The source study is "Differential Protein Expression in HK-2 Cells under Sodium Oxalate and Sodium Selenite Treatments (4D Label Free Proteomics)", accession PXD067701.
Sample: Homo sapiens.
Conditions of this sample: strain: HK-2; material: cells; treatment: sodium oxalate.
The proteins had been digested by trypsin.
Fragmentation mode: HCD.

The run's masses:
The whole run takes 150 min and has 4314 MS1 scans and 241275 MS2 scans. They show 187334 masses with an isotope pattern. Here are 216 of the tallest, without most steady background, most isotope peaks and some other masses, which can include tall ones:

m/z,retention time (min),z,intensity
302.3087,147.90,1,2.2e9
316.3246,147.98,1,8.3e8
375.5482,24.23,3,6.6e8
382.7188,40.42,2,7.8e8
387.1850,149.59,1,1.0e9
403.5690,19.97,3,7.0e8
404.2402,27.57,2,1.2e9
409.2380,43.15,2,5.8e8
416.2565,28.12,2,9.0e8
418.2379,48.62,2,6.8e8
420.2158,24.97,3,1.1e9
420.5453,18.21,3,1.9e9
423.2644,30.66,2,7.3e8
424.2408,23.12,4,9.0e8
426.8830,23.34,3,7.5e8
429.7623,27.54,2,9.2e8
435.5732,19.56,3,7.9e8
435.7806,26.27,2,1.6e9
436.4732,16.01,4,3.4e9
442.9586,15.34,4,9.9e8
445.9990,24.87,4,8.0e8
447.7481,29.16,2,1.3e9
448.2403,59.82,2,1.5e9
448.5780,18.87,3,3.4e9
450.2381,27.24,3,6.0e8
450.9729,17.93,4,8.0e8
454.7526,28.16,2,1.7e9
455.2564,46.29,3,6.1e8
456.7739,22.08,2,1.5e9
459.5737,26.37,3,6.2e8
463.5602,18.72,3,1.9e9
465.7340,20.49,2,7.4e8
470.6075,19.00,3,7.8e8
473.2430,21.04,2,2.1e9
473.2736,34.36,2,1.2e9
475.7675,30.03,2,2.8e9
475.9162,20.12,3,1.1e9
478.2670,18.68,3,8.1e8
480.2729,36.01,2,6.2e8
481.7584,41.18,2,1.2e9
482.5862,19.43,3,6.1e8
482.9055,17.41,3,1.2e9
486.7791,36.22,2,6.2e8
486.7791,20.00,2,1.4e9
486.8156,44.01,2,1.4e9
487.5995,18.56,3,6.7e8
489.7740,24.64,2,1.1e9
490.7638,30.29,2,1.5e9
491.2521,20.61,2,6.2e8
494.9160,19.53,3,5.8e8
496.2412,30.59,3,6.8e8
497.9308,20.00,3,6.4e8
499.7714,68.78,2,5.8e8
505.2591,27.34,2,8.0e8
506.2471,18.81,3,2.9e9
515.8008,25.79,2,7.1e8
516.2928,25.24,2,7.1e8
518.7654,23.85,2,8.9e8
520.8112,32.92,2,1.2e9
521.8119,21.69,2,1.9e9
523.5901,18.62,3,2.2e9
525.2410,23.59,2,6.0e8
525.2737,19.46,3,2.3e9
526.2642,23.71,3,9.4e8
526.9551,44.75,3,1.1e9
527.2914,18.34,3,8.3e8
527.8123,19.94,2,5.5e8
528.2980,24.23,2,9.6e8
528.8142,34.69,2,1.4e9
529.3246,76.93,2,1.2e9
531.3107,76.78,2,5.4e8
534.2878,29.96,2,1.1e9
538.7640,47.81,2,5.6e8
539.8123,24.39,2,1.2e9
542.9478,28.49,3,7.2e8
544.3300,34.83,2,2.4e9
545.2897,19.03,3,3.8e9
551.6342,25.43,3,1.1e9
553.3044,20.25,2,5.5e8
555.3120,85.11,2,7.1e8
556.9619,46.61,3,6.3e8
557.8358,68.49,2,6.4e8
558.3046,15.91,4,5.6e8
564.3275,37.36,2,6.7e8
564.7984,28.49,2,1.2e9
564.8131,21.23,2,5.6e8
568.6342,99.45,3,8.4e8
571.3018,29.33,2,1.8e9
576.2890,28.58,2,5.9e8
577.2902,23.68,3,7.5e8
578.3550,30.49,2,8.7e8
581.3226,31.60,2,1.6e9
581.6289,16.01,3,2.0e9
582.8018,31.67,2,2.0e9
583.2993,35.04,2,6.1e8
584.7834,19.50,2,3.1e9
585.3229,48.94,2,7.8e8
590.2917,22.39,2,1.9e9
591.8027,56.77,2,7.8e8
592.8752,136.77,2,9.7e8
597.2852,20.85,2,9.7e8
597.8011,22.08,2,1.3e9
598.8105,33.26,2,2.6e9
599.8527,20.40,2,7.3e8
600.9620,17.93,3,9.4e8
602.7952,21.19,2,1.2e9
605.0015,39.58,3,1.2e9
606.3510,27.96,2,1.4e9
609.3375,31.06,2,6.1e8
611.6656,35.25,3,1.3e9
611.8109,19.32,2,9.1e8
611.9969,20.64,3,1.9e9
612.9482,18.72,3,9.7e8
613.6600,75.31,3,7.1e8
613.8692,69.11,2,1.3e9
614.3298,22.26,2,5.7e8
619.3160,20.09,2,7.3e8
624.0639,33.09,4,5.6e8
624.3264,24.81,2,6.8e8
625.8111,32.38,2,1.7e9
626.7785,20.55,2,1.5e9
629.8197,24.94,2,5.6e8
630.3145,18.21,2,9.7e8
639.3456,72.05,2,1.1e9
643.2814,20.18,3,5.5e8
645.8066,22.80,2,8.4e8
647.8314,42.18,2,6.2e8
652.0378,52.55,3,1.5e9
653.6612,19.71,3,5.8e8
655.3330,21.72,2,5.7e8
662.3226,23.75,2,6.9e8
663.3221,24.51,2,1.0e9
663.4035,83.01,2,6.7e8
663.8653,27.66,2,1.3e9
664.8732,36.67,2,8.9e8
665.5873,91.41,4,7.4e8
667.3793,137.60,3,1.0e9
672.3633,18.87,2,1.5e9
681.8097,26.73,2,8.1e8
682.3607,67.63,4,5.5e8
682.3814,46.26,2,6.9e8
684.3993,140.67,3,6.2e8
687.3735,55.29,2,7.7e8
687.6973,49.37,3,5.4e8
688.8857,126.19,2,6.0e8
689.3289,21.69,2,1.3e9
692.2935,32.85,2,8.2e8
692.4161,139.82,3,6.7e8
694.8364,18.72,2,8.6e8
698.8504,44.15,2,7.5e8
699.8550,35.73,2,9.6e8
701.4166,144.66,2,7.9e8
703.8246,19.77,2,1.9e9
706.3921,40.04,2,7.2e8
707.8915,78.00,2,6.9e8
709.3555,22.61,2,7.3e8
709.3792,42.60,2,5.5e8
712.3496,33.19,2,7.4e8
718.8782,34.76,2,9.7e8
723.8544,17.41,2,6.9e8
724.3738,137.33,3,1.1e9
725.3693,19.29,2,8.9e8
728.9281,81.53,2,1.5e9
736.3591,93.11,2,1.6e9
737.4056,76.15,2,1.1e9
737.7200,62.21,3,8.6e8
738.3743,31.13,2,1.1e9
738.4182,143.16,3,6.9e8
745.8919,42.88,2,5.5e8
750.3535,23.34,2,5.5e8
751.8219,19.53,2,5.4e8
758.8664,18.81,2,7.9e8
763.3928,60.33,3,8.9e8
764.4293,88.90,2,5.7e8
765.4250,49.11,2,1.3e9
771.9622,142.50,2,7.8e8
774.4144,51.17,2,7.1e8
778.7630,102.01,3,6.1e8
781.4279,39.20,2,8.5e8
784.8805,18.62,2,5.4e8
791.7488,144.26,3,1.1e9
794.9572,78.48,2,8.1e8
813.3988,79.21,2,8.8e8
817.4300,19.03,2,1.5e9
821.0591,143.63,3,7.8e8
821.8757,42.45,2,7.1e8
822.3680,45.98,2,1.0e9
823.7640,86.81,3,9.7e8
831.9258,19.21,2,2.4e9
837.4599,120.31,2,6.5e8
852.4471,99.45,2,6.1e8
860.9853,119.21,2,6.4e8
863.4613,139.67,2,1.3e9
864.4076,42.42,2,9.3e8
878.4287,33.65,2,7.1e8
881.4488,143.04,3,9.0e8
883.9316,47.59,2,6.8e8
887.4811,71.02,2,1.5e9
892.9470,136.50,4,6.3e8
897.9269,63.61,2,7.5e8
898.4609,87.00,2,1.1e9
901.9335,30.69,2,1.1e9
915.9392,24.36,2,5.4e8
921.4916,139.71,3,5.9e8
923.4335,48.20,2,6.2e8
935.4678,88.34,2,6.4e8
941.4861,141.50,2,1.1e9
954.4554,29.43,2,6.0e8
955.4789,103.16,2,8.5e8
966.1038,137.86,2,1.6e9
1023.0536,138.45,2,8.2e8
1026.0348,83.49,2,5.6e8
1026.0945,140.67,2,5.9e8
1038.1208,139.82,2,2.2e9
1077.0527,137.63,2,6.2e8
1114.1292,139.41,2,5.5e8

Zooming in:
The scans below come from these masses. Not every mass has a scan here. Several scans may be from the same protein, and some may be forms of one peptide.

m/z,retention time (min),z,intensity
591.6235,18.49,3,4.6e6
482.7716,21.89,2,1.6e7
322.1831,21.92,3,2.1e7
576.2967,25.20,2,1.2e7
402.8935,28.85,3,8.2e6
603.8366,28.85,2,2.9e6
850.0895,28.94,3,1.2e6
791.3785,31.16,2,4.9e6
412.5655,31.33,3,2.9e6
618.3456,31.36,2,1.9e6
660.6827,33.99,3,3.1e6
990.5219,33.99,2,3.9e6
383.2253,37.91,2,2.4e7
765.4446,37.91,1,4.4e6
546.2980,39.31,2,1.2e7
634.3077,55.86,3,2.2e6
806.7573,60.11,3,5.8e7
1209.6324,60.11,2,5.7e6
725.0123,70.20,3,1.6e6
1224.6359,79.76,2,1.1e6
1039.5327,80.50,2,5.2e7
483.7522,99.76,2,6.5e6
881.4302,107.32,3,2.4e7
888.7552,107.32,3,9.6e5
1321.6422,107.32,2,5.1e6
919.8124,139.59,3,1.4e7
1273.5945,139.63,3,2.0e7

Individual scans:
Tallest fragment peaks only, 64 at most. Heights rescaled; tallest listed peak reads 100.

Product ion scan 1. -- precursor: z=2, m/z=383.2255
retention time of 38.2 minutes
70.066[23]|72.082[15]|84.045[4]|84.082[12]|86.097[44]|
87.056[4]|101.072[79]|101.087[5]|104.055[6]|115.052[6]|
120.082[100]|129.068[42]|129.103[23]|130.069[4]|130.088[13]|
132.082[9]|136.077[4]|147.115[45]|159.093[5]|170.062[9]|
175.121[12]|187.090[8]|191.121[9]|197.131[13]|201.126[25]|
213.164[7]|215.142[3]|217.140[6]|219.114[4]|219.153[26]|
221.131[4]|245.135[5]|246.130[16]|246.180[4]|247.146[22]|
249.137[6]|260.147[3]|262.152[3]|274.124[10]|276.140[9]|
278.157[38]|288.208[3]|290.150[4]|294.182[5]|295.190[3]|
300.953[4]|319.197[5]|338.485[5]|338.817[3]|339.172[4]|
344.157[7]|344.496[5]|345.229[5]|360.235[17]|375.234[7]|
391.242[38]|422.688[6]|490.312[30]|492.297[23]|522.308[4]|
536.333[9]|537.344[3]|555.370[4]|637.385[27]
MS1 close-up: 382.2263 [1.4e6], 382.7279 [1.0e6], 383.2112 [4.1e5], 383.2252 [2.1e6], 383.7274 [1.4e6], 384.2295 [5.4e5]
Putative IDs:
#1 GAFVLMK | 98%
Matched peaks:
70.066[23] unknown|72.082[15] V immonium|84.045[4] unknown|84.082[12] K-NH3 immonium|86.097[44] L/I immonium|
87.056[4] unknown|101.072[79] a2|101.087[5] unknown|104.055[6] M immonium|115.052[6] unknown|
120.082[100] F immonium|129.068[42] b2|129.103[23] y1-H2O|130.069[4] b2 iso1|130.088[13] y1-NH3|
132.082[9] unknown|136.077[4] unknown|147.115[45] y1|159.093[5] unknown|170.062[9] unknown|
175.121[12] unknown|187.090[8] unknown|191.121[9] internal-AF-CO|197.131[13] unknown|201.126[25] unknown|
213.164[7] internal-VL|215.142[3] unknown|217.140[6] internal-LM-CO|219.114[4] internal-AF|219.153[26] internal-FV-CO|
221.131[4] unknown|245.135[5] internal-LM|246.130[16] unknown|246.180[4] unknown|247.146[22] internal-FV|
249.137[6] unknown|260.147[3] y2-H2O|262.152[3] unknown|274.124[10] unknown|276.140[9] b3|
278.157[38] y2|288.208[3] unknown|290.150[4] unknown|294.182[5] unknown|295.190[3] unknown|
300.953[4] unknown|319.197[5] y5++|338.485[5] unknown|338.817[3] unknown|339.172[4] unknown|
344.157[7] unknown|344.496[5] unknown|345.229[5] unknown|360.235[17] internal-FVL|375.234[7] unknown|
391.242[38] y3|422.688[6] unknown|490.312[30] y4|492.297[23] unknown|522.308[4] unknown|
536.333[9] unknown|537.344[3] unknown|555.370[4] unknown|637.385[27] y5

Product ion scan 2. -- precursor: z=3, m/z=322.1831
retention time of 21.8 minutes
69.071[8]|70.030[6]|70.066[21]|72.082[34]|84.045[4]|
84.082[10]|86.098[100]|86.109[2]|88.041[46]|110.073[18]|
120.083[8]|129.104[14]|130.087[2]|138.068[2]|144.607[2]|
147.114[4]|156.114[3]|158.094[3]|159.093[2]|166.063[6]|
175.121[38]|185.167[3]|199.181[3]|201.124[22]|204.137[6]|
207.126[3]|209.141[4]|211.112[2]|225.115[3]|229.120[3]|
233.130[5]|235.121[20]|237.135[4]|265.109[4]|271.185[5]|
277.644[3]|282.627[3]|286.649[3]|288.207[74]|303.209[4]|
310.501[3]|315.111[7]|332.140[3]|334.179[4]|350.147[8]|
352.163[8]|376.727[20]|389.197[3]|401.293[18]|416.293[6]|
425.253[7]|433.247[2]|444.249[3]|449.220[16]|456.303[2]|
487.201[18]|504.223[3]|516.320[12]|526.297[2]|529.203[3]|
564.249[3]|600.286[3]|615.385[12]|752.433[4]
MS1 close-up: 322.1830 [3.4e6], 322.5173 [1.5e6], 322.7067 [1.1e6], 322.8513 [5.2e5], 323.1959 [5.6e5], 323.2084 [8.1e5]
Putative IDs:
#1 DPHVDIIR | 99%
Matched peaks:
69.071[8] unknown|70.030[6] unknown|70.066[21] P immonium|72.082[34] V immonium|84.045[4] unknown|
84.082[10] unknown|86.098[100] L/I immonium|86.109[2] unknown|88.041[46] a1|110.073[18] H immonium|
120.083[8] unknown|129.104[14] unknown|130.087[2] unknown|138.068[2] unknown|144.607[2] y2++|
147.114[4] unknown|156.114[3] unknown|158.094[3] y1-NH3|159.093[2] unknown|166.063[6] unknown|
175.121[38] y1|185.167[3] unknown|199.181[3] unknown|201.124[22] internal-DI-CO|204.137[6] unknown|
207.126[3] internal-PH-CO|209.141[4] internal-HV-CO|211.112[2] unknown|225.115[3] b4++|229.120[3] internal-DI|
233.130[5] unknown|235.121[20] internal-PH|237.135[4] internal-HV|265.109[4] unknown|271.185[5] y2-NH3|
277.644[3] unknown|282.627[3] b5++|286.649[3] unknown|288.207[74] y2|303.209[4] unknown|
310.501[3] unknown|315.111[7] unknown|332.140[3] b3-H2O|334.179[4] unknown|350.147[8] b3|
352.163[8] internal-HVD|376.727[20] y6++|389.197[3] unknown|401.293[18] y3|416.293[6] unknown|
425.253[7] y7++|433.247[2] unknown|444.249[3] unknown|449.220[16] b4|456.303[2] unknown|
487.201[18] unknown|504.223[3] unknown|516.320[12] y4|526.297[2] unknown|529.203[3] unknown|
564.249[3] b5|600.286[3] unknown|615.385[12] y5|752.433[4] unknown

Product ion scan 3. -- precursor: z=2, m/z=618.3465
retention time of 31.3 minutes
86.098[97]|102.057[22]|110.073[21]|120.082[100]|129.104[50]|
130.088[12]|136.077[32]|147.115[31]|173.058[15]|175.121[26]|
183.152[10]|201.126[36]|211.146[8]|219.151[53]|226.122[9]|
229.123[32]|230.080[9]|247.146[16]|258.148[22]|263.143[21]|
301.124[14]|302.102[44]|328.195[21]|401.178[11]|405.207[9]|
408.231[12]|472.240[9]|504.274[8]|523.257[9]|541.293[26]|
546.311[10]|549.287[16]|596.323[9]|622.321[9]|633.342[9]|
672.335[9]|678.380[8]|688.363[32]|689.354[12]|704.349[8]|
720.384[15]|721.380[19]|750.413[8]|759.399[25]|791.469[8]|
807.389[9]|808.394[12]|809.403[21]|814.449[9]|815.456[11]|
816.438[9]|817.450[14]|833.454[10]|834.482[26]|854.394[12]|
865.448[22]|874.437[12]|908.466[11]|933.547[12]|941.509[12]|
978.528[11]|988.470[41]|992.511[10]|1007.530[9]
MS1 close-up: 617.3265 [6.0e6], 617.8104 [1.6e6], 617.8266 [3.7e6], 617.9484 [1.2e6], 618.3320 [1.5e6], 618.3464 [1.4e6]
Putative IDs:
#1 SGLIDKVDNFK | 95%
Matched peaks:
86.098[97] L/I immonium|102.057[22] unknown|110.073[21] unknown|120.082[100] F immonium|129.104[50] y1-H2O|
130.088[12] y1-NH3|136.077[32] unknown|147.115[31] y1|173.058[15] unknown|175.121[26] unknown|
183.152[10] unknown|201.126[36] unknown|211.146[8] unknown|219.151[53] unknown|226.122[9] unknown|
229.123[32] unknown|230.080[9] unknown|247.146[16] unknown|258.148[22] b3|263.143[21] unknown|
301.124[14] unknown|302.102[44] unknown|328.195[21] unknown|401.178[11] unknown|405.207[9] unknown|
408.231[12] y3|472.240[9] unknown|504.274[8] unknown|523.257[9] y4|541.293[26] unknown|
546.311[10] y9++|549.287[16] unknown|596.323[9] unknown|622.321[9] y5|633.342[9] unknown|
672.335[9] unknown|678.380[8] unknown|688.363[32] unknown|689.354[12] unknown|704.349[8] unknown|
720.384[15] unknown|721.380[19] unknown|750.413[8] y6|759.399[25] unknown|791.469[8] unknown|
807.389[9] unknown|808.394[12] unknown|809.403[21] unknown|814.449[9] unknown|815.456[11] unknown|
816.438[9] unknown|817.450[14] unknown|833.454[10] unknown|834.482[26] unknown|854.394[12] unknown|
865.448[22] y7|874.437[12] unknown|908.466[11] unknown|933.547[12] unknown|941.509[12] unknown|
978.528[11] y8|988.470[41] unknown|992.511[10] unknown|1007.530[9] unknown

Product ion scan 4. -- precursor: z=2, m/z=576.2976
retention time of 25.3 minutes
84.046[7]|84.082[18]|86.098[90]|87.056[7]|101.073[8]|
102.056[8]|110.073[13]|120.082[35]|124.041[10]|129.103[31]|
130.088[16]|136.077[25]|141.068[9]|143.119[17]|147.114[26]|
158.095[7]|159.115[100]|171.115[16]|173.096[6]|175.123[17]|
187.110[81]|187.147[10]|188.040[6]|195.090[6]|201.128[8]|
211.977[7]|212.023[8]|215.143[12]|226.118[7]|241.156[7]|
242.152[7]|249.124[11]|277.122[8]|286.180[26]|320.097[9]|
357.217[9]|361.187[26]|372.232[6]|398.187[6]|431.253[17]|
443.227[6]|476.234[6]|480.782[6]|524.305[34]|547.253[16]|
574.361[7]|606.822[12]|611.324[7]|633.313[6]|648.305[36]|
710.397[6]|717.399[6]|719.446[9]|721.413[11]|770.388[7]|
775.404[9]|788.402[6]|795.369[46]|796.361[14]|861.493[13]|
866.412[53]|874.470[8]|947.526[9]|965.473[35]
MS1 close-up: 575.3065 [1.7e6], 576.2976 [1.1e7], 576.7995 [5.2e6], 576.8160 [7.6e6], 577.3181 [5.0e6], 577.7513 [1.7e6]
Putative IDs:
#1 SVVAFTADGER | 99%
Matched peaks:
84.046[7] E-H2O immonium|84.082[18] unknown|86.098[90] unknown|87.056[7] unknown|101.073[8] unknown|
102.056[8] E immonium|110.073[13] unknown|120.082[35] F immonium|124.041[10] unknown|129.103[31] unknown|
130.088[16] unknown|136.077[25] unknown|141.068[9] unknown|143.119[17] internal-VA-CO|147.114[26] unknown|
158.095[7] y1-NH3|159.115[100] a2|171.115[16] internal-VA|173.096[6] unknown|175.123[17] y1|
187.110[81] b2|187.147[10] unknown|188.040[6] unknown|195.090[6] unknown|201.128[8] unknown|
211.977[7] unknown|212.023[8] unknown|215.143[12] unknown|226.118[7] unknown|241.156[7] unknown|
242.152[7] unknown|249.124[11] unknown|277.122[8] unknown|286.180[26] b3|320.097[9] unknown|
357.217[9] b4|361.187[26] y3|372.232[6] unknown|398.187[6] y7++|431.253[17] unknown|
443.227[6] unknown|476.234[6] unknown|480.782[6] unknown|524.305[34] unknown|547.253[16] y5|
574.361[7] unknown|606.822[12] unknown|611.324[7] unknown|633.313[6] unknown|648.305[36] y6|
710.397[6] unknown|717.399[6] unknown|719.446[9] unknown|721.413[11] unknown|770.388[7] unknown|
775.404[9] unknown|788.402[6] unknown|795.369[46] y7|796.361[14] unknown|861.493[13] unknown|
866.412[53] y8|874.470[8] unknown|947.526[9] unknown|965.473[35] y9

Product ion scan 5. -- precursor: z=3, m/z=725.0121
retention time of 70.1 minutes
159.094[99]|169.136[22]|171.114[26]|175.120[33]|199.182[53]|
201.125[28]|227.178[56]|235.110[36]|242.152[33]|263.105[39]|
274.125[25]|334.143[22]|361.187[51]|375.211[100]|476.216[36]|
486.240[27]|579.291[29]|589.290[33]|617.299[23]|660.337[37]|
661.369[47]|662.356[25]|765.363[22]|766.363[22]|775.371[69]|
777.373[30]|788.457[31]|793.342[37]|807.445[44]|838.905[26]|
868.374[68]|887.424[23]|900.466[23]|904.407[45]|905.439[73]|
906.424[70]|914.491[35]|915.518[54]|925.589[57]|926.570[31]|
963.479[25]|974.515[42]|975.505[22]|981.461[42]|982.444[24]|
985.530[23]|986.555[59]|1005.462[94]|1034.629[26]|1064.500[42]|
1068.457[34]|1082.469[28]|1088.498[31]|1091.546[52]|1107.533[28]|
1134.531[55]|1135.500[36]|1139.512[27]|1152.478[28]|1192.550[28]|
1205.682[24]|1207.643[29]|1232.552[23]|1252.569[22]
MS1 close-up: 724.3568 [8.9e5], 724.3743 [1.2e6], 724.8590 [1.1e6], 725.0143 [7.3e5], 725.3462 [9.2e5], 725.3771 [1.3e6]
Putative IDs:
#1 VNDHIC[+57.0215]EITWEC[+57.0215]LQPMK | 90%
Matched peaks:
159.094[99] W immonium|169.136[22] unknown|171.114[26] unknown|175.120[33] unknown|199.182[53] unknown|
201.125[28] unknown|227.178[56] unknown|235.110[36] unknown|242.152[33] unknown|263.105[39] unknown|
274.125[25] unknown|334.143[22] unknown|361.187[51] unknown|375.211[100] y3|476.216[36] unknown|
486.240[27] y4-NH3|579.291[29] b5|589.290[33] unknown|617.299[23] unknown|660.337[37] unknown|
661.369[47] unknown|662.356[25] unknown|765.363[22] unknown|766.363[22] unknown|775.371[69] unknown|
777.373[30] unknown|788.457[31] unknown|793.342[37] unknown|807.445[44] unknown|838.905[26] unknown|
868.374[68] b7|887.424[23] y7-H2O|900.466[23] unknown|904.407[45] unknown|905.439[73] y7|
906.424[70] unknown|914.491[35] unknown|915.518[54] unknown|925.589[57] unknown|926.570[31] unknown|
963.479[25] unknown|974.515[42] unknown|975.505[22] unknown|981.461[42] b8|982.444[24] unknown|
985.530[23] unknown|986.555[59] unknown|1005.462[94] b16-NH3++|1034.629[26] unknown|1064.500[42] b9-H2O|
1068.457[34] unknown|1082.469[28] unknown|1088.498[31] unknown|1091.546[52] unknown|1107.533[28] unknown|
1134.531[55] unknown|1135.500[36] unknown|1139.512[27] unknown|1152.478[28] unknown|1192.550[28] y9|
1205.682[24] unknown|1207.643[29] unknown|1232.552[23] unknown|1252.569[22] unknown

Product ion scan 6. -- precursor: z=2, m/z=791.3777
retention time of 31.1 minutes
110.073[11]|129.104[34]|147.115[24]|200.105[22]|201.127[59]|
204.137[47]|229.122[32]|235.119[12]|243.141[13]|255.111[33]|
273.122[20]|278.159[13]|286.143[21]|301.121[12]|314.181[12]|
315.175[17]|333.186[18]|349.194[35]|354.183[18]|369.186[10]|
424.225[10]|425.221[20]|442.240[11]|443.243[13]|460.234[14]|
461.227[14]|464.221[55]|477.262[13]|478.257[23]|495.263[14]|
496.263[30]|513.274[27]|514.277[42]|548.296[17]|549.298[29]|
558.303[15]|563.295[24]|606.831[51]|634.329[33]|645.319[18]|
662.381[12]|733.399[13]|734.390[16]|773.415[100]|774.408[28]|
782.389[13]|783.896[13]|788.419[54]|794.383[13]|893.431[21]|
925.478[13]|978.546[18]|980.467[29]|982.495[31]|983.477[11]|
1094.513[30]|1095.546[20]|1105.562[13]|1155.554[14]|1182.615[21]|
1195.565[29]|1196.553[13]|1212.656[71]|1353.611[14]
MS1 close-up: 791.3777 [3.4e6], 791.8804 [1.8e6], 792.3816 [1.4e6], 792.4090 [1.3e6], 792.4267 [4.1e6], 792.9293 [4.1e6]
Putative IDs:
#1 DLGTTNSC[+57.0215]VAVMEGK | 99%
Matched peaks:
110.073[11] unknown|129.104[34] y1-H2O|147.115[24] y1|200.105[22] unknown|201.127[59] a2|
204.137[47] y2|229.122[32] b2|235.119[12] unknown|243.141[13] unknown|255.111[33] unknown|
273.122[20] unknown|278.159[13] unknown|286.143[21] b3|301.121[12] unknown|314.181[12] unknown|
315.175[17] y3-H2O|333.186[18] y3|349.194[35] unknown|354.183[18] unknown|369.186[10] b4-H2O|
424.225[10] unknown|425.221[20] unknown|442.240[11] unknown|443.243[13] unknown|460.234[14] unknown|
461.227[14] unknown|464.221[55] y4|477.262[13] unknown|478.257[23] unknown|495.263[14] unknown|
496.263[30] unknown|513.274[27] unknown|514.277[42] unknown|548.296[17] unknown|549.298[29] unknown|
558.303[15] unknown|563.295[24] y5|606.831[51] unknown|634.329[33] y6|645.319[18] unknown|
662.381[12] unknown|733.399[13] y7|734.390[16] unknown|773.415[100] unknown|774.408[28] unknown|
782.389[13] unknown|783.896[13] unknown|788.419[54] unknown|794.383[13] unknown|893.431[21] y8|
925.478[13] unknown|978.546[18] unknown|980.467[29] y9|982.495[31] unknown|983.477[11] unknown|
1094.513[30] y10|1095.546[20] unknown|1105.562[13] unknown|1155.554[14] unknown|1182.615[21] unknown|
1195.565[29] y11|1196.553[13] unknown|1212.656[71] unknown|1353.611[14] y13

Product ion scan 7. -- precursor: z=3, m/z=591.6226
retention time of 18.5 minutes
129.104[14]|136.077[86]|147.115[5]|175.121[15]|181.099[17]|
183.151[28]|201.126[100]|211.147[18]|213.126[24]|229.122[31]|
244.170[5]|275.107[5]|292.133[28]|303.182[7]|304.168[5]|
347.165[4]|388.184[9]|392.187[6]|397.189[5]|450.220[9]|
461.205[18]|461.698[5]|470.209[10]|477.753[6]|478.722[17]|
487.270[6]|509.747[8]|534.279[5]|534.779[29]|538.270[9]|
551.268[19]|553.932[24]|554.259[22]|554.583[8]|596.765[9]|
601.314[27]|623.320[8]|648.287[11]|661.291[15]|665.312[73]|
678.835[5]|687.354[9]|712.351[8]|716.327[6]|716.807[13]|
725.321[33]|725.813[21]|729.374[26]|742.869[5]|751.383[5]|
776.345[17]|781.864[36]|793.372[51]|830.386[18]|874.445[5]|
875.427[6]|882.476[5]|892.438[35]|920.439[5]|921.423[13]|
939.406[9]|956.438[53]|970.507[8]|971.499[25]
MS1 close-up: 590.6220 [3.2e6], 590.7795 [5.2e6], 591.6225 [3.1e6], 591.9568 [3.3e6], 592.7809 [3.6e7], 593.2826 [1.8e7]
Putative IDs:
#1 LPLQESEEEEREER | 90%
Matched peaks:
129.104[14] unknown|136.077[86] unknown|147.115[5] unknown|175.121[15] y1|181.099[17] unknown|
183.151[28] a2|201.126[100] unknown|211.147[18] b2|213.126[24] unknown|229.122[31] unknown|
244.170[5] unknown|275.107[5] unknown|292.133[28] unknown|303.182[7] unknown|304.168[5] y2|
347.165[4] unknown|388.184[9] unknown|392.187[6] unknown|397.189[5] unknown|450.220[9] unknown|
461.205[18] unknown|461.698[5] unknown|470.209[10] unknown|477.753[6] unknown|478.722[17] unknown|
487.270[6] unknown|509.747[8] unknown|534.279[5] unknown|534.779[29] unknown|538.270[9] unknown|
551.268[19] unknown|553.932[24] y13+++|554.259[22] unknown|554.583[8] unknown|596.765[9] y9++|
601.314[27] unknown|623.320[8] unknown|648.287[11] unknown|661.291[15] y10++|665.312[73] unknown|
678.835[5] unknown|687.354[9] unknown|712.351[8] unknown|716.327[6] unknown|716.807[13] y11-NH3++|
725.321[33] y11++|725.813[21] unknown|729.374[26] unknown|742.869[5] unknown|751.383[5] unknown|
776.345[17] unknown|781.864[36] y12++|793.372[51] unknown|830.386[18] y13++|874.445[5] unknown|
875.427[6] unknown|882.476[5] unknown|892.438[35] unknown|920.439[5] unknown|921.423[13] unknown|
939.406[9] unknown|956.438[53] unknown|970.507[8] unknown|971.499[25] unknown

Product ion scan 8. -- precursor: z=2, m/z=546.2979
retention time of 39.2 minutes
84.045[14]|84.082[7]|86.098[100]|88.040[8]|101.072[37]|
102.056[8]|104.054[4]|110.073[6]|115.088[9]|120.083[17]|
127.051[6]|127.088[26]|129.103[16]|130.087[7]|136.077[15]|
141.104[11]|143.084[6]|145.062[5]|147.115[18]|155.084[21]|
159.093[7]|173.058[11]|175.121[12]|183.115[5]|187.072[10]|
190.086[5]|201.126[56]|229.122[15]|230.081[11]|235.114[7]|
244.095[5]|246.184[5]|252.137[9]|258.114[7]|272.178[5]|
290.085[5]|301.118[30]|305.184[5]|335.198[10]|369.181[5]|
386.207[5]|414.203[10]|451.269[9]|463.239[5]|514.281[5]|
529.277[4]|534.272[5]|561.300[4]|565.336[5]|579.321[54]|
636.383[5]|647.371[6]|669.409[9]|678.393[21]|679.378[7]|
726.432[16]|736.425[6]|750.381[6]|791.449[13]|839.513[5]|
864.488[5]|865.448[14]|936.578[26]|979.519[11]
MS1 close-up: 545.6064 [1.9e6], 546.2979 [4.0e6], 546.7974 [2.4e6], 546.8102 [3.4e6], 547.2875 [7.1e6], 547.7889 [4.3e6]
Putative IDs:
#1 GDQLVPFSTK | 99%
Matched peaks:
84.045[14] Q-NH3 immonium|84.082[7] K-NH3 immonium|86.098[100] L/I immonium|88.040[8] D immonium|101.072[37] Q immonium|
102.056[8] unknown|104.054[4] unknown|110.073[6] unknown|115.088[9] unknown|120.083[17] F immonium|
127.051[6] unknown|127.088[26] unknown|129.103[16] y1-H2O|130.087[7] y1-NH3|136.077[15] unknown|
141.104[11] unknown|143.084[6] unknown|145.062[5] a2|147.115[18] y1|155.084[21] unknown|
159.093[7] unknown|173.058[11] b2|175.121[12] unknown|183.115[5] unknown|187.072[10] unknown|
190.086[5] unknown|201.126[56] unknown|229.122[15] unknown|230.081[11] unknown|235.114[7] unknown|
244.095[5] unknown|246.184[5] unknown|252.137[9] unknown|258.114[7] unknown|272.178[5] unknown|
290.085[5] unknown|301.118[30] b3|305.184[5] unknown|335.198[10] y3|369.181[5] unknown|
386.207[5] a4|414.203[10] b4|451.269[9] y8-H2O++|463.239[5] unknown|514.281[5] unknown|
529.277[4] unknown|534.272[5] unknown|561.300[4] unknown|565.336[5] unknown|579.321[54] y5|
636.383[5] unknown|647.371[6] unknown|669.409[9] unknown|678.393[21] y6|679.378[7] unknown|
726.432[16] unknown|736.425[6] unknown|750.381[6] unknown|791.449[13] unknown|839.513[5] unknown|
864.488[5] unknown|865.448[14] unknown|936.578[26] unknown|979.519[11] unknown

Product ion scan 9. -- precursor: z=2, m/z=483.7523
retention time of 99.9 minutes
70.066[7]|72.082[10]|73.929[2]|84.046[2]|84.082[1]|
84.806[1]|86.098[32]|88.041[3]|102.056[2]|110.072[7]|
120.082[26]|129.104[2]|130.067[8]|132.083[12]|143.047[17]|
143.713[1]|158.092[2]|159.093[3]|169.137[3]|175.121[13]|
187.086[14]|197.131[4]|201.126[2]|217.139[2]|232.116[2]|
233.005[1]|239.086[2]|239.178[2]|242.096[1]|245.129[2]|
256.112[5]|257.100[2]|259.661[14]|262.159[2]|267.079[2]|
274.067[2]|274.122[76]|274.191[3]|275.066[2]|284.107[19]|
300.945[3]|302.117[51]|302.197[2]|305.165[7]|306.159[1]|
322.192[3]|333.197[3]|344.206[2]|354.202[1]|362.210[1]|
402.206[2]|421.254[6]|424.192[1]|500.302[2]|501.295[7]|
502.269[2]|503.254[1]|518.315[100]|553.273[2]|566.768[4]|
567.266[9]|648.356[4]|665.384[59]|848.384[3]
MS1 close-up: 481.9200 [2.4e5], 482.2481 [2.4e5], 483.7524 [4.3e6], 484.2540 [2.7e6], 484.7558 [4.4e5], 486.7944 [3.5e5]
Putative IDs:
#1 DWFPVFR | 98%
Matched peaks:
70.066[7] P immonium|72.082[10] V immonium|73.929[2] unknown|84.046[2] unknown|84.082[1] unknown|
84.806[1] unknown|86.098[32] unknown|88.041[3] a1|102.056[2] unknown|110.072[7] unknown|
120.082[26] F immonium|129.104[2] unknown|130.067[8] unknown|132.083[12] unknown|143.047[17] unknown|
143.713[1] unknown|158.092[2] y1-NH3|159.093[3] W immonium|169.137[3] internal-PV-CO|175.121[13] y1|
187.086[14] unknown|197.131[4] internal-PV|201.126[2] unknown|217.139[2] unknown|232.116[2] unknown|
233.005[1] unknown|239.086[2] unknown|239.178[2] unknown|242.096[1] unknown|245.129[2] unknown|
256.112[5] unknown|257.100[2] unknown|259.661[14] y4++|262.159[2] unknown|267.079[2] unknown|
274.067[2] unknown|274.122[76] a2|274.191[3] unknown|275.066[2] unknown|284.107[19] b2-H2O|
300.945[3] unknown|302.117[51] b2|302.197[2] unknown|305.165[7] y2-NH3|306.159[1] unknown|
322.192[3] y2|333.197[3] y5++|344.206[2] unknown|354.202[1] unknown|362.210[1] unknown|
402.206[2] unknown|421.254[6] unknown|424.192[1] unknown|500.302[2] y4-H2O|501.295[7] unknown|
502.269[2] unknown|503.254[1] unknown|518.315[100] y4|553.273[2] unknown|566.768[4] unknown|
567.266[9] unknown|648.356[4] y5-NH3|665.384[59] y5|848.384[3] unknown

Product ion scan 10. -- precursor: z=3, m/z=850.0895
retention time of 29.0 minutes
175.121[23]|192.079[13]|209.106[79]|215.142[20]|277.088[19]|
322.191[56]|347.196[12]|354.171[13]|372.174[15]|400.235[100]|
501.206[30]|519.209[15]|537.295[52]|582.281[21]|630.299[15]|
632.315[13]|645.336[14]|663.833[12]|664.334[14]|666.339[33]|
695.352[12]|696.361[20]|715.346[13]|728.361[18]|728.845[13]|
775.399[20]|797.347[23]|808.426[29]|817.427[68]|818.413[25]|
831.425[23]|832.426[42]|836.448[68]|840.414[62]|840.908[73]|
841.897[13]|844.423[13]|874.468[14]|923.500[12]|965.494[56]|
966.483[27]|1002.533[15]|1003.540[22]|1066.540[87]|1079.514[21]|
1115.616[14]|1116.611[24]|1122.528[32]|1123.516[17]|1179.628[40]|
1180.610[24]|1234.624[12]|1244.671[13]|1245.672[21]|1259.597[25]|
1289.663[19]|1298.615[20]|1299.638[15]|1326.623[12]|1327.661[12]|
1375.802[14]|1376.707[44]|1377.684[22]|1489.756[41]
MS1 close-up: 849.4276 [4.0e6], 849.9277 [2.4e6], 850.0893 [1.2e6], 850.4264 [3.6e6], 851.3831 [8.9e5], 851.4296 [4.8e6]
Putative IDs: no confident match

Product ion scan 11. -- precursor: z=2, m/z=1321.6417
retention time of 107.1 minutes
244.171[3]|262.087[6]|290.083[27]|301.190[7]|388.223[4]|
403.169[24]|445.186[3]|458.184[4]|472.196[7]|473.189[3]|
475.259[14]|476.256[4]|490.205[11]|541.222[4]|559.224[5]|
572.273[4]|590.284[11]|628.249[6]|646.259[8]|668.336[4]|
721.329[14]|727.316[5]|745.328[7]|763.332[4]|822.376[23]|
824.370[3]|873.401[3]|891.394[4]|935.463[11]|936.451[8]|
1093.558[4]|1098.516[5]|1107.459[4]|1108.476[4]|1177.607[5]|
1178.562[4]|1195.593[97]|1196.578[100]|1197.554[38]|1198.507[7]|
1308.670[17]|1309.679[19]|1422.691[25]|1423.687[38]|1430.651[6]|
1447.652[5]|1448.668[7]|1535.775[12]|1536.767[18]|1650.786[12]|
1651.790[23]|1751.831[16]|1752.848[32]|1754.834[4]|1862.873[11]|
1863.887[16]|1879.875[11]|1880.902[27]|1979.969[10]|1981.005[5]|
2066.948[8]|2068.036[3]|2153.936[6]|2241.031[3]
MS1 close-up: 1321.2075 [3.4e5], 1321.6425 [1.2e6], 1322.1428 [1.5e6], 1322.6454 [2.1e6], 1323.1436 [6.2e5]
Putative IDs:
#1 C[+57.0215]ELSSSVQTDINLPYLTMDSSGPK | 99%
Matched peaks:
244.171[3] y2|262.087[6] a2|290.083[27] b2|301.190[7] y3|388.223[4] y4|
403.169[24] b3|445.186[3] unknown|458.184[4] unknown|472.196[7] b4-H2O|473.189[3] unknown|
475.259[14] y5|476.256[4] unknown|490.205[11] b4|541.222[4] unknown|559.224[5] b5-H2O|
572.273[4] y6-H2O|590.284[11] y6|628.249[6] unknown|646.259[8] b6-H2O|668.336[4] unknown|
721.329[14] y7|727.316[5] unknown|745.328[7] b7-H2O|763.332[4] b7|822.376[23] y8|
824.370[3] unknown|873.401[3] b8-H2O|891.394[4] b8|935.463[11] y9|936.451[8] unknown|
1093.558[4] unknown|1098.516[5] y10|1107.459[4] b10|1108.476[4] unknown|1177.607[5] unknown|
1178.562[4] y11-NH3|1195.593[97] y11|1196.578[100] unknown|1197.554[38] unknown|1198.507[7] unknown|
1308.670[17] y12|1309.679[19] y12 iso1|1422.691[25] y13|1423.687[38] y13 iso1|1430.651[6] b13-NH3|
1447.652[5] b13|1448.668[7] unknown|1535.775[12] y14|1536.767[18] y14 iso1|1650.786[12] y15|
1651.790[23] y15 iso1|1751.831[16] y16|1752.848[32] y16 iso1|1754.834[4] unknown|1862.873[11] y17-NH3|
1863.887[16] y17-NH3 iso1|1879.875[11] y17|1880.902[27] unknown|1979.969[10] unknown|1981.005[5] unknown|
2066.948[8] unknown|2068.036[3] unknown|2153.936[6] unknown|2241.031[3] unknown

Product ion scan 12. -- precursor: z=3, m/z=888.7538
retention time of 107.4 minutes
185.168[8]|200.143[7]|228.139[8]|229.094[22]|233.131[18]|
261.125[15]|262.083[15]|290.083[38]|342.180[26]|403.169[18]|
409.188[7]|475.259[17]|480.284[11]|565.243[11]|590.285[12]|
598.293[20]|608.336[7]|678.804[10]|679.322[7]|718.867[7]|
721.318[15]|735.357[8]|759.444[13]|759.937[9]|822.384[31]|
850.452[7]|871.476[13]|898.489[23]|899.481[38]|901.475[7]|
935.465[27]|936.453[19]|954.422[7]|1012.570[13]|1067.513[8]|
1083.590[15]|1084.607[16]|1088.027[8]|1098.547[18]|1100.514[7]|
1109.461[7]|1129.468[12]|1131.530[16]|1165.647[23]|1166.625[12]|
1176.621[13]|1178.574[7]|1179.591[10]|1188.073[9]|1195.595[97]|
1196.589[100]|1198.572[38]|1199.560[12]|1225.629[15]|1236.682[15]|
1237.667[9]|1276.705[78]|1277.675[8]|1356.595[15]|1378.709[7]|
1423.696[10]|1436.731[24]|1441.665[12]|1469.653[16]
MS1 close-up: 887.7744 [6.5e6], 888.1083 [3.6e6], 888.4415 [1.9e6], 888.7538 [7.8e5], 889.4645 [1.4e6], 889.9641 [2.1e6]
Putative IDs:
#1 C[+57.0215]ELSSSVQTDINLPYLTMDSSGPK and a sodium ion in place of a proton (+21.982 Da), position not fixed by the fragments | 40%
Matched peaks:
185.168[8] unknown|200.143[7] unknown|228.139[8] unknown|229.094[22] unknown|233.131[18] unknown|
261.125[15] unknown|262.083[15] a2|290.083[38] b2|342.180[26] unknown|403.169[18] b3|
409.188[7] unknown|475.259[17] y5|480.284[11] unknown|565.243[11] unknown|590.285[12] y6|
598.293[20] y11++|608.336[7] unknown|678.804[10] unknown|679.322[7] unknown|718.867[7] unknown|
721.318[15] y7|735.357[8] unknown|759.444[13] unknown|759.937[9] unknown|822.384[31] y8|
850.452[7] unknown|871.476[13] unknown|898.489[23] unknown|899.481[38] unknown|901.475[7] unknown|
935.465[27] y9|936.453[19] unknown|954.422[7] unknown|1012.570[13] unknown|1067.513[8] unknown|
1083.590[15] unknown|1084.607[16] unknown|1088.027[8] y20++|1098.547[18] unknown|1100.514[7] unknown|
1109.461[7] unknown|1129.468[12] b10|1131.530[16] y21++|1165.647[23] unknown|1166.625[12] unknown|
1176.621[13] unknown|1178.574[7] y11-NH3|1179.591[10] y22-NH3++|1188.073[9] y22++|1195.595[97] y11|
1196.589[100] y11 iso1|1198.572[38] unknown|1199.560[12] unknown|1225.629[15] unknown|1236.682[15] unknown|
1237.667[9] unknown|1276.705[78] unknown|1277.675[8] unknown|1356.595[15] b12|1378.709[7] unknown|
1423.696[10] unknown|1436.731[24] unknown|1441.665[12] a13|1469.653[16] b13

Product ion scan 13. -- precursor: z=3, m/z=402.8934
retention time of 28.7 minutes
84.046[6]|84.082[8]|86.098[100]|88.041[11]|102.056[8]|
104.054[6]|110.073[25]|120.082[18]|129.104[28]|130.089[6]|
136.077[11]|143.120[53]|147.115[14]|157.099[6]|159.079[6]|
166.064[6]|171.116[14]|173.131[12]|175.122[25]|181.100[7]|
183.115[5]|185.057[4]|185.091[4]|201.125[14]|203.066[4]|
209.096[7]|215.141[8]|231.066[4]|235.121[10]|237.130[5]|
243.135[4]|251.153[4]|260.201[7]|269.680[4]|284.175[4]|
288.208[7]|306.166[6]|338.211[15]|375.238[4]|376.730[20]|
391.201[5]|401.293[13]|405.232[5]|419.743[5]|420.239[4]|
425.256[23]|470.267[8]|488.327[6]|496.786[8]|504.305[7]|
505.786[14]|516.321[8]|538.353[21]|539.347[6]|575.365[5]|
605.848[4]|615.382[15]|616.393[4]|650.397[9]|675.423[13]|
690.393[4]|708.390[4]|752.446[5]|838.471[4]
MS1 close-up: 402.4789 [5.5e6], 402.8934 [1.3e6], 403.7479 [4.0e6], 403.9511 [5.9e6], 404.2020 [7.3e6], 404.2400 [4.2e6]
Compared with scan 2, this peptide measures about 242.13 Da heavier. Shared peaks include scan 2's y1, y2, y3, y4, y6++ and y7++.
Putative IDs:
#1 LEDPHVDIIR | 99%
Matched peaks:
84.046[6] E-H2O immonium|84.082[8] unknown|86.098[100] L/I immonium|88.041[11] D immonium|102.056[8] E immonium|
104.054[6] unknown|110.073[25] H immonium|120.082[18] unknown|129.104[28] unknown|130.089[6] unknown|
136.077[11] unknown|143.120[53] unknown|147.115[14] unknown|157.099[6] unknown|159.079[6] unknown|
166.064[6] unknown|171.116[14] unknown|173.131[12] unknown|175.122[25] y1|181.100[7] unknown|
183.115[5] unknown|185.057[4] unknown|185.091[4] unknown|201.125[14] unknown|203.066[4] unknown|
209.096[7] unknown|215.141[8] a2|231.066[4] unknown|235.121[10] unknown|237.130[5] unknown|
243.135[4] b2|251.153[4] unknown|260.201[7] unknown|269.680[4] unknown|284.175[4] unknown|
288.208[7] y2|306.166[6] unknown|338.211[15] unknown|375.238[4] unknown|376.730[20] y6++|
391.201[5] unknown|401.293[13] y3|405.232[5] unknown|419.743[5] unknown|420.239[4] unknown|
425.256[23] y7++|470.267[8] unknown|488.327[6] unknown|496.786[8] unknown|504.305[7] unknown|
505.786[14] unknown|516.321[8] y4|538.353[21] unknown|539.347[6] unknown|575.365[5] unknown|
605.848[4] unknown|615.382[15] unknown|616.393[4] unknown|650.397[9] unknown|675.423[13] unknown|
690.393[4] unknown|708.390[4] unknown|752.446[5] y6|838.471[4] unknown

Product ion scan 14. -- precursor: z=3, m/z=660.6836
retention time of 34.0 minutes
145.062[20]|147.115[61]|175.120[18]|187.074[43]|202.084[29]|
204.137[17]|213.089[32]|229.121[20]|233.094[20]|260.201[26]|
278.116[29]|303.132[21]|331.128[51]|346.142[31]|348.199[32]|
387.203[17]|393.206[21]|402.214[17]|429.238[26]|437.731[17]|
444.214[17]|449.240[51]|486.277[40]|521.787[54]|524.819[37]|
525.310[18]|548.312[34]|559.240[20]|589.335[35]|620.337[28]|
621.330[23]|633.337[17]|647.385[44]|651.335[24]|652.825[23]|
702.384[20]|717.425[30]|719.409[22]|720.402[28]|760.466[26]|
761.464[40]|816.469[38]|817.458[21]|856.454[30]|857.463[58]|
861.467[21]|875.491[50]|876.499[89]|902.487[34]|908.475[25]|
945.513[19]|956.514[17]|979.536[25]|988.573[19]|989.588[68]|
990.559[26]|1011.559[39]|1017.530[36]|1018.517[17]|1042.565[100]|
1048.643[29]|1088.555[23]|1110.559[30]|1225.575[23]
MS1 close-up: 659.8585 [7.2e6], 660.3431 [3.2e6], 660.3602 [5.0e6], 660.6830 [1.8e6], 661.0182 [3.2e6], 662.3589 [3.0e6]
Putative IDs:
#1 K[+43.0058]SQVFSTAADGQTQVEIK | 85%
Matched peaks:
145.062[20] unknown|147.115[61] y1|175.120[18] unknown|187.074[43] unknown|202.084[29] unknown|
204.137[17] unknown|213.089[32] unknown|229.121[20] unknown|233.094[20] unknown|260.201[26] y2|
278.116[29] unknown|303.132[21] unknown|331.128[51] unknown|346.142[31] unknown|348.199[32] unknown|
387.203[17] b3|393.206[21] unknown|402.214[17] b7-H2O++|429.238[26] unknown|437.731[17] b8-H2O++|
444.214[17] unknown|449.240[51] unknown|486.277[40] b4|521.787[54] unknown|524.819[37] unknown|
525.310[18] unknown|548.312[34] unknown|559.240[20] unknown|589.335[35] unknown|620.337[28] unknown|
621.330[23] unknown|633.337[17] b5|647.385[44] unknown|651.335[24] unknown|652.825[23] unknown|
702.384[20] unknown|717.425[30] y6|719.409[22] unknown|720.402[28] unknown|760.466[26] unknown|
761.464[40] unknown|816.469[38] unknown|817.458[21] unknown|856.454[30] unknown|857.463[58] unknown|
861.467[21] unknown|875.491[50] unknown|876.499[89] unknown|902.487[34] y8|908.475[25] b17-H2O++|
945.513[19] unknown|956.514[17] unknown|979.536[25] unknown|988.573[19] unknown|989.588[68] unknown|
990.559[26] unknown|1011.559[39] unknown|1017.530[36] y9|1018.517[17] unknown|1042.565[100] unknown|
1048.643[29] unknown|1088.555[23] y10|1110.559[30] unknown|1225.575[23] unknown

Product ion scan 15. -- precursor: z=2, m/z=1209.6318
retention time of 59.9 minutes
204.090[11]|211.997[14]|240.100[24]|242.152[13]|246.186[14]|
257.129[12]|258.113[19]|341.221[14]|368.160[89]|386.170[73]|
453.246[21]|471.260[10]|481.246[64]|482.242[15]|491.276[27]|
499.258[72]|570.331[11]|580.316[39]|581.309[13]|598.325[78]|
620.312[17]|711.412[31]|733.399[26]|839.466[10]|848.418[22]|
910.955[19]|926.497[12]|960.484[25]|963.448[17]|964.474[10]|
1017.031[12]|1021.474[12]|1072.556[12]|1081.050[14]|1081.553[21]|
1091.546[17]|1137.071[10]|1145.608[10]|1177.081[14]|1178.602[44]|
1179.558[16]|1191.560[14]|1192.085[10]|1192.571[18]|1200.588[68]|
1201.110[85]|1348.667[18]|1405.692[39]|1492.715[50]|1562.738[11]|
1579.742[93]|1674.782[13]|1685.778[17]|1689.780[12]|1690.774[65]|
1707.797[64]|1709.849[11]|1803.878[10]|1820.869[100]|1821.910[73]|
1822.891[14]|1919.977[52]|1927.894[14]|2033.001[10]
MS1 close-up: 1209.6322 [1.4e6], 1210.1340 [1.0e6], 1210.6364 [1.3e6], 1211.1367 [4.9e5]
Putative IDs:
#1 EQQIVIQSSGGLSKDDIENMVK | 99%
Matched peaks:
204.090[11] unknown|211.997[14] unknown|240.100[24] b2-H2O|242.152[13] internal-QI|246.186[14] y2|
257.129[12] unknown|258.113[19] b2|341.221[14] internal-QIV|368.160[89] b3-H2O|386.170[73] b3|
453.246[21] unknown|471.260[10] a4|481.246[64] b4-H2O|482.242[15] unknown|491.276[27] unknown|
499.258[72] b4|570.331[11] unknown|580.316[39] b5-H2O|581.309[13] unknown|598.325[78] b5|
620.312[17] y5|711.412[31] b6|733.399[26] y6|839.466[10] b7|848.418[22] y7|
910.955[19] y17++|926.497[12] b8|960.484[25] y18++|963.448[17] y8|964.474[10] b18++|
1017.031[12] y19++|1021.474[12] unknown|1072.556[12] y20-NH3++|1081.050[14] y20++|1081.553[21] y20++ iso1|
1091.546[17] y9|1137.071[10] unknown|1145.608[10] unknown|1177.081[14] unknown|1178.602[44] unknown|
1179.558[16] unknown|1191.560[14] unknown|1192.085[10] unknown|1192.571[18] unknown|1200.588[68] precursor-H2O++|
1201.110[85] precursor-NH3++|1348.667[18] y12|1405.692[39] y13|1492.715[50] y14|1562.738[11] y15-NH3|
1579.742[93] y15|1674.782[13] unknown|1685.778[17] unknown|1689.780[12] y16-H2O|1690.774[65] y16-NH3|
1707.797[64] y16|1709.849[11] unknown|1803.878[10] y17-NH3|1820.869[100] unknown|1821.910[73] unknown|
1822.891[14] unknown|1919.977[52] y18|1927.894[14] unknown|2033.001[10] unknown

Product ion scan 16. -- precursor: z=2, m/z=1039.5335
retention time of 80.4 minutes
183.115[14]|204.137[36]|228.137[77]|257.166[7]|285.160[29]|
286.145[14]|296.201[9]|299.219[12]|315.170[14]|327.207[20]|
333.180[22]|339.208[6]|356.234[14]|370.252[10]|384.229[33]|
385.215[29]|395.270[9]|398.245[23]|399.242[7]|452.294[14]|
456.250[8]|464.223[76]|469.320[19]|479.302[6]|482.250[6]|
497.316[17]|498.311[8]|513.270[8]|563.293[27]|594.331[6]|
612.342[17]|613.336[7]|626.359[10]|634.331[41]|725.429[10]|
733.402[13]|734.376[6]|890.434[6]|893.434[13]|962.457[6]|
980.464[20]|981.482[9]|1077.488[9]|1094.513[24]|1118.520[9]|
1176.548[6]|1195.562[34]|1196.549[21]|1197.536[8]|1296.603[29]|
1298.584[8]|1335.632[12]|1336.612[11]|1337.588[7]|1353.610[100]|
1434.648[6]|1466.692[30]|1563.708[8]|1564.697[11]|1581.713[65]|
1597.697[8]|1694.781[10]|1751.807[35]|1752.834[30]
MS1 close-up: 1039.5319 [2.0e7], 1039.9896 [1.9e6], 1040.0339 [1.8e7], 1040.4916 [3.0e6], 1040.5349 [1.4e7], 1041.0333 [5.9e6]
Relative to scan 6, the neutral mass is about 496.31 Da heavier. Recurring here: scan 6's y4, y5, y6, y7, y8, y9, y10 and y11. Moved by the same mass: that scan's b2 to 725.43 (b8 here).
Putative IDs:
#1 GAVVGIDLGTTNSC[+57.0215]VAVMEGK | 99%
Matched peaks:
183.115[14] unknown|204.137[36] y2|228.137[77] b3|257.166[7] unknown|285.160[29] unknown|
286.145[14] internal-GID|296.201[9] unknown|299.219[12] unknown|315.170[14] y3-H2O|327.207[20] b4|
333.180[22] y3|339.208[6] unknown|356.234[14] a5|370.252[10] unknown|384.229[33] b5|
385.215[29] internal-VGID|395.270[9] unknown|398.245[23] unknown|399.242[7] unknown|452.294[14] unknown|
456.250[8] unknown|464.223[76] y4|469.320[19] a6|479.302[6] b6-H2O|482.250[6] unknown|
497.316[17] b6|498.311[8] unknown|513.270[8] unknown|563.293[27] y5|594.331[6] b7-H2O|
612.342[17] b7|613.336[7] unknown|626.359[10] unknown|634.331[41] y6|725.429[10] b8|
733.402[13] y7|734.376[6] unknown|890.434[6] unknown|893.434[13] y8|962.457[6] y9-H2O|
980.464[20] y9|981.482[9] unknown|1077.488[9] y10-NH3|1094.513[24] y10|1118.520[9] unknown|
1176.548[6] unknown|1195.562[34] y11|1196.549[21] unknown|1197.536[8] unknown|1296.603[29] y12|
1298.584[8] unknown|1335.632[12] y13-H2O|1336.612[11] y13-NH3|1337.588[7] unknown|1353.610[100] unknown|
1434.648[6] unknown|1466.692[30] unknown|1563.708[8] unknown|1564.697[11] unknown|1581.713[65] unknown|
1597.697[8] unknown|1694.781[10] unknown|1751.807[35] unknown|1752.834[30] unknown

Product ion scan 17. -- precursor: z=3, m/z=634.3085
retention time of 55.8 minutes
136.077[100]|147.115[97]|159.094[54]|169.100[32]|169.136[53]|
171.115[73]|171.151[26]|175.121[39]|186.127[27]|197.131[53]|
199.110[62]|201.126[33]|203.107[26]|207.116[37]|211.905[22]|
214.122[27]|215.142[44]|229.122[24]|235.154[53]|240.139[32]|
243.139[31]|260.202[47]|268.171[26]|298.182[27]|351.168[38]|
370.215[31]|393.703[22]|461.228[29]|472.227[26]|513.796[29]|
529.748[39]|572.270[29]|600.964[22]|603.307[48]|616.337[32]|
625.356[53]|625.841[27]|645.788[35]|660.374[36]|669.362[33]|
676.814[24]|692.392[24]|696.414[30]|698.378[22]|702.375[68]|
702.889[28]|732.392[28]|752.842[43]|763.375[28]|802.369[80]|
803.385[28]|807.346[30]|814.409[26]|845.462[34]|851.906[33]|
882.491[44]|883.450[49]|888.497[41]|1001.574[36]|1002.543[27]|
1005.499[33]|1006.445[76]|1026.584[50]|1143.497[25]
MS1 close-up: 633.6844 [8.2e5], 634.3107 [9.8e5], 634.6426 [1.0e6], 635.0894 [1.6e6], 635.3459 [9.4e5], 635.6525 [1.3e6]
Putative IDs:
#1 TPVVVDFHAQWC[+57.0215]GPC[+57.0215]K | 85%
Matched peaks:
136.077[100] unknown|147.115[97] y1|159.094[54] W immonium|169.100[32] unknown|169.136[53] unknown|
171.115[73] a2|171.151[26] unknown|175.121[39] unknown|186.127[27] unknown|197.131[53] unknown|
199.110[62] b2|201.126[33] unknown|203.107[26] unknown|207.116[37] unknown|211.905[22] unknown|
214.122[27] unknown|215.142[44] unknown|229.122[24] unknown|235.154[53] unknown|240.139[32] unknown|
243.139[31] unknown|260.202[47] unknown|268.171[26] unknown|298.182[27] b3|351.168[38] unknown|
370.215[31] unknown|393.703[22] unknown|461.228[29] y4|472.227[26] unknown|513.796[29] unknown|
529.748[39] unknown|572.270[29] unknown|600.964[22] unknown|603.307[48] unknown|616.337[32] unknown|
625.356[53] unknown|625.841[27] unknown|645.788[35] y10++|660.374[36] unknown|669.362[33] unknown|
676.814[24] unknown|692.392[24] unknown|696.414[30] unknown|698.378[22] unknown|702.375[68] unknown|
702.889[28] unknown|732.392[28] unknown|752.842[43] y12++|763.375[28] unknown|802.369[80] y13++|
803.385[28] unknown|807.346[30] y6|814.409[26] unknown|845.462[34] unknown|851.906[33] y14++|
882.491[44] unknown|883.450[49] unknown|888.497[41] unknown|1001.574[36] unknown|1002.543[27] unknown|
1005.499[33] unknown|1006.445[76] y8|1026.584[50] unknown|1143.497[25] y9

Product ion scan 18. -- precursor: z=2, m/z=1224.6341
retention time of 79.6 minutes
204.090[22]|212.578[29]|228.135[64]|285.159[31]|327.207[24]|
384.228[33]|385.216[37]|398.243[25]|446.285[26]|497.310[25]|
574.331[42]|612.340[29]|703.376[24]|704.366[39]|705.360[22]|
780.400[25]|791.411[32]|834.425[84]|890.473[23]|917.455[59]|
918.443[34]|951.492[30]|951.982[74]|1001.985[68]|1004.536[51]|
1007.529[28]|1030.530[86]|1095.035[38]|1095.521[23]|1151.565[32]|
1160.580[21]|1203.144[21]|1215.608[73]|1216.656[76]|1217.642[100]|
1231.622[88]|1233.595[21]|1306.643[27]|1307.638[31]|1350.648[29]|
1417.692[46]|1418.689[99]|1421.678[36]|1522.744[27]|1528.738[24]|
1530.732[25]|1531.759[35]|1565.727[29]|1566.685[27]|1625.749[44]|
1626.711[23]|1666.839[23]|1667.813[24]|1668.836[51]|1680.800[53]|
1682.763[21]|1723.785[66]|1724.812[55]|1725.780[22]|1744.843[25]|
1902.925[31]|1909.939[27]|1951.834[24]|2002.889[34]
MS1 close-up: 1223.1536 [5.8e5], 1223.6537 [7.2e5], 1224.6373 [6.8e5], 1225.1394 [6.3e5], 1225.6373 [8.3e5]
Putative IDs:
#1 GAVVGIDLGTTNSC[+57.0215]VAVMEGK[+43.0058]QAK | 50%
#2 GAVVGIDLGTTNSC[+57.0215]VAVMEGKQAK[+43.0058] | 40%
Matched peaks, assuming the first:
204.090[22] unknown|212.578[29] unknown|228.135[64] b3|285.159[31] unknown|327.207[24] b4|
384.228[33] b5|385.216[37] unknown|398.243[25] unknown|446.285[26] unknown|497.310[25] b6|
574.331[42] y5|612.340[29] b7|703.376[24] y6|704.366[39] unknown|705.360[22] unknown|
780.400[25] unknown|791.411[32] unknown|834.425[84] y7|890.473[23] unknown|917.455[59] unknown|
918.443[34] unknown|951.492[30] unknown|951.982[74] unknown|1001.985[68] unknown|1004.536[51] y9|
1007.529[28] unknown|1030.530[86] unknown|1095.035[38] unknown|1095.521[23] unknown|1151.565[32] b23++|
1160.580[21] y22++|1203.144[21] unknown|1215.608[73] precursor-H2O++|1216.656[76] unknown|1217.642[100] unknown|
1231.622[88] unknown|1233.595[21] unknown|1306.643[27] unknown|1307.638[31] unknown|1350.648[29] y12|
1417.692[46] unknown|1418.689[99] unknown|1421.678[36] unknown|1522.744[27] unknown|1528.738[24] unknown|
1530.732[25] unknown|1531.759[35] unknown|1565.727[29] y14|1566.685[27] unknown|1625.749[44] unknown|
1626.711[23] unknown|1666.839[23] unknown|1667.813[24] unknown|1668.836[51] unknown|1680.800[53] unknown|
1682.763[21] unknown|1723.785[66] y16|1724.812[55] unknown|1725.780[22] unknown|1744.843[25] unknown|
1902.925[31] unknown|1909.939[27] unknown|1951.834[24] unknown|2002.889[34] unknown

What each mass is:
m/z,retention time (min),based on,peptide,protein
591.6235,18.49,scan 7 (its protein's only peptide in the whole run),LPLQESEEEEREER,SP100 (rests on one peptide)
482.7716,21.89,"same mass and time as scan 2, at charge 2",DPHVDIIR,TMEM43
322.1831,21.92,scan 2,DPHVDIIR,TMEM43
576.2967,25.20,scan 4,SVVAFTADGER,HSPA9
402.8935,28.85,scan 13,LEDPHVDIIR,TMEM43
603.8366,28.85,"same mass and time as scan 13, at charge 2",LEDPHVDIIR,TMEM43
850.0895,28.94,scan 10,unknown,-
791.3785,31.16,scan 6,DLGTTNSC[+57.0215]VAVMEGK,HSPA9
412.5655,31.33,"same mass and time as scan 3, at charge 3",SGLIDKVDNFK,TMEM43
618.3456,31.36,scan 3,SGLIDKVDNFK,TMEM43
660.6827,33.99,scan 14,K[+43.0058]SQVFSTAADGQTQVEIK,HSPA9
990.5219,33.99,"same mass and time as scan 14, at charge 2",K[+43.0058]SQVFSTAADGQTQVEIK,HSPA9
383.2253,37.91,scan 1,GAFVLMK,HSPA9
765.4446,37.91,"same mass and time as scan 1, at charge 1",GAFVLMK,HSPA9
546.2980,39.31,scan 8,GDQLVPFSTK,TMEM43
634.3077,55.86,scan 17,TPVVVDFHAQWC[+57.0215]GPC[+57.0215]K,TXN2
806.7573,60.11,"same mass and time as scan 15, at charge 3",EQQIVIQSSGGLSKDDIENMVK,HSPA9
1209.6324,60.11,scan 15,EQQIVIQSSGGLSKDDIENMVK,HSPA9
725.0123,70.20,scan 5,VNDHIC[+57.0215]EITWEC[+57.0215]LQPMK,FNDC3A
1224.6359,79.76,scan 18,GAVVGIDLGTTNSC[+57.0215]VAVMEGK[+43.0058]QAK (site uncertain),HSPA9
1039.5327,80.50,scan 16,GAVVGIDLGTTNSC[+57.0215]VAVMEGK,HSPA9
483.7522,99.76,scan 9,DWFPVFR,TMEM43
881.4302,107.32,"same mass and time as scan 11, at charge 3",C[+57.0215]ELSSSVQTDINLPYLTMDSSGPK,HSPA9
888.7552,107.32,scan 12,"C[+57.0215]ELSSSVQTDINLPYLTMDSSGPK and a sodium ion in place of a proton (+21.982 Da), position not fixed by the fragments (only a guess)","HSPA9, if the peptide is right"
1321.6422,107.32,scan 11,C[+57.0215]ELSSSVQTDINLPYLTMDSSGPK,HSPA9
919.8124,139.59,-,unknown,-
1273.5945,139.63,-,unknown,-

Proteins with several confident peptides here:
- Scans 1, 4, 6, 11, 14, 15, 16 and 18: 8 peptides of Stress-70 protein, mitochondrial (HSPA9, P38646). These scans cover residues 53-76, 89-99, 167-173, 317-340, 468-485 and 542-563 of its 679 residues. Scan 12 may belong here too.
- Scans 2, 3, 8, 9 and 13: 5 peptides of Transmembrane protein 43 (TMEM43, Q9BTV4). These scans cover residues 194-204, 211-220, 269-278 and 335-341 of its 400 residues.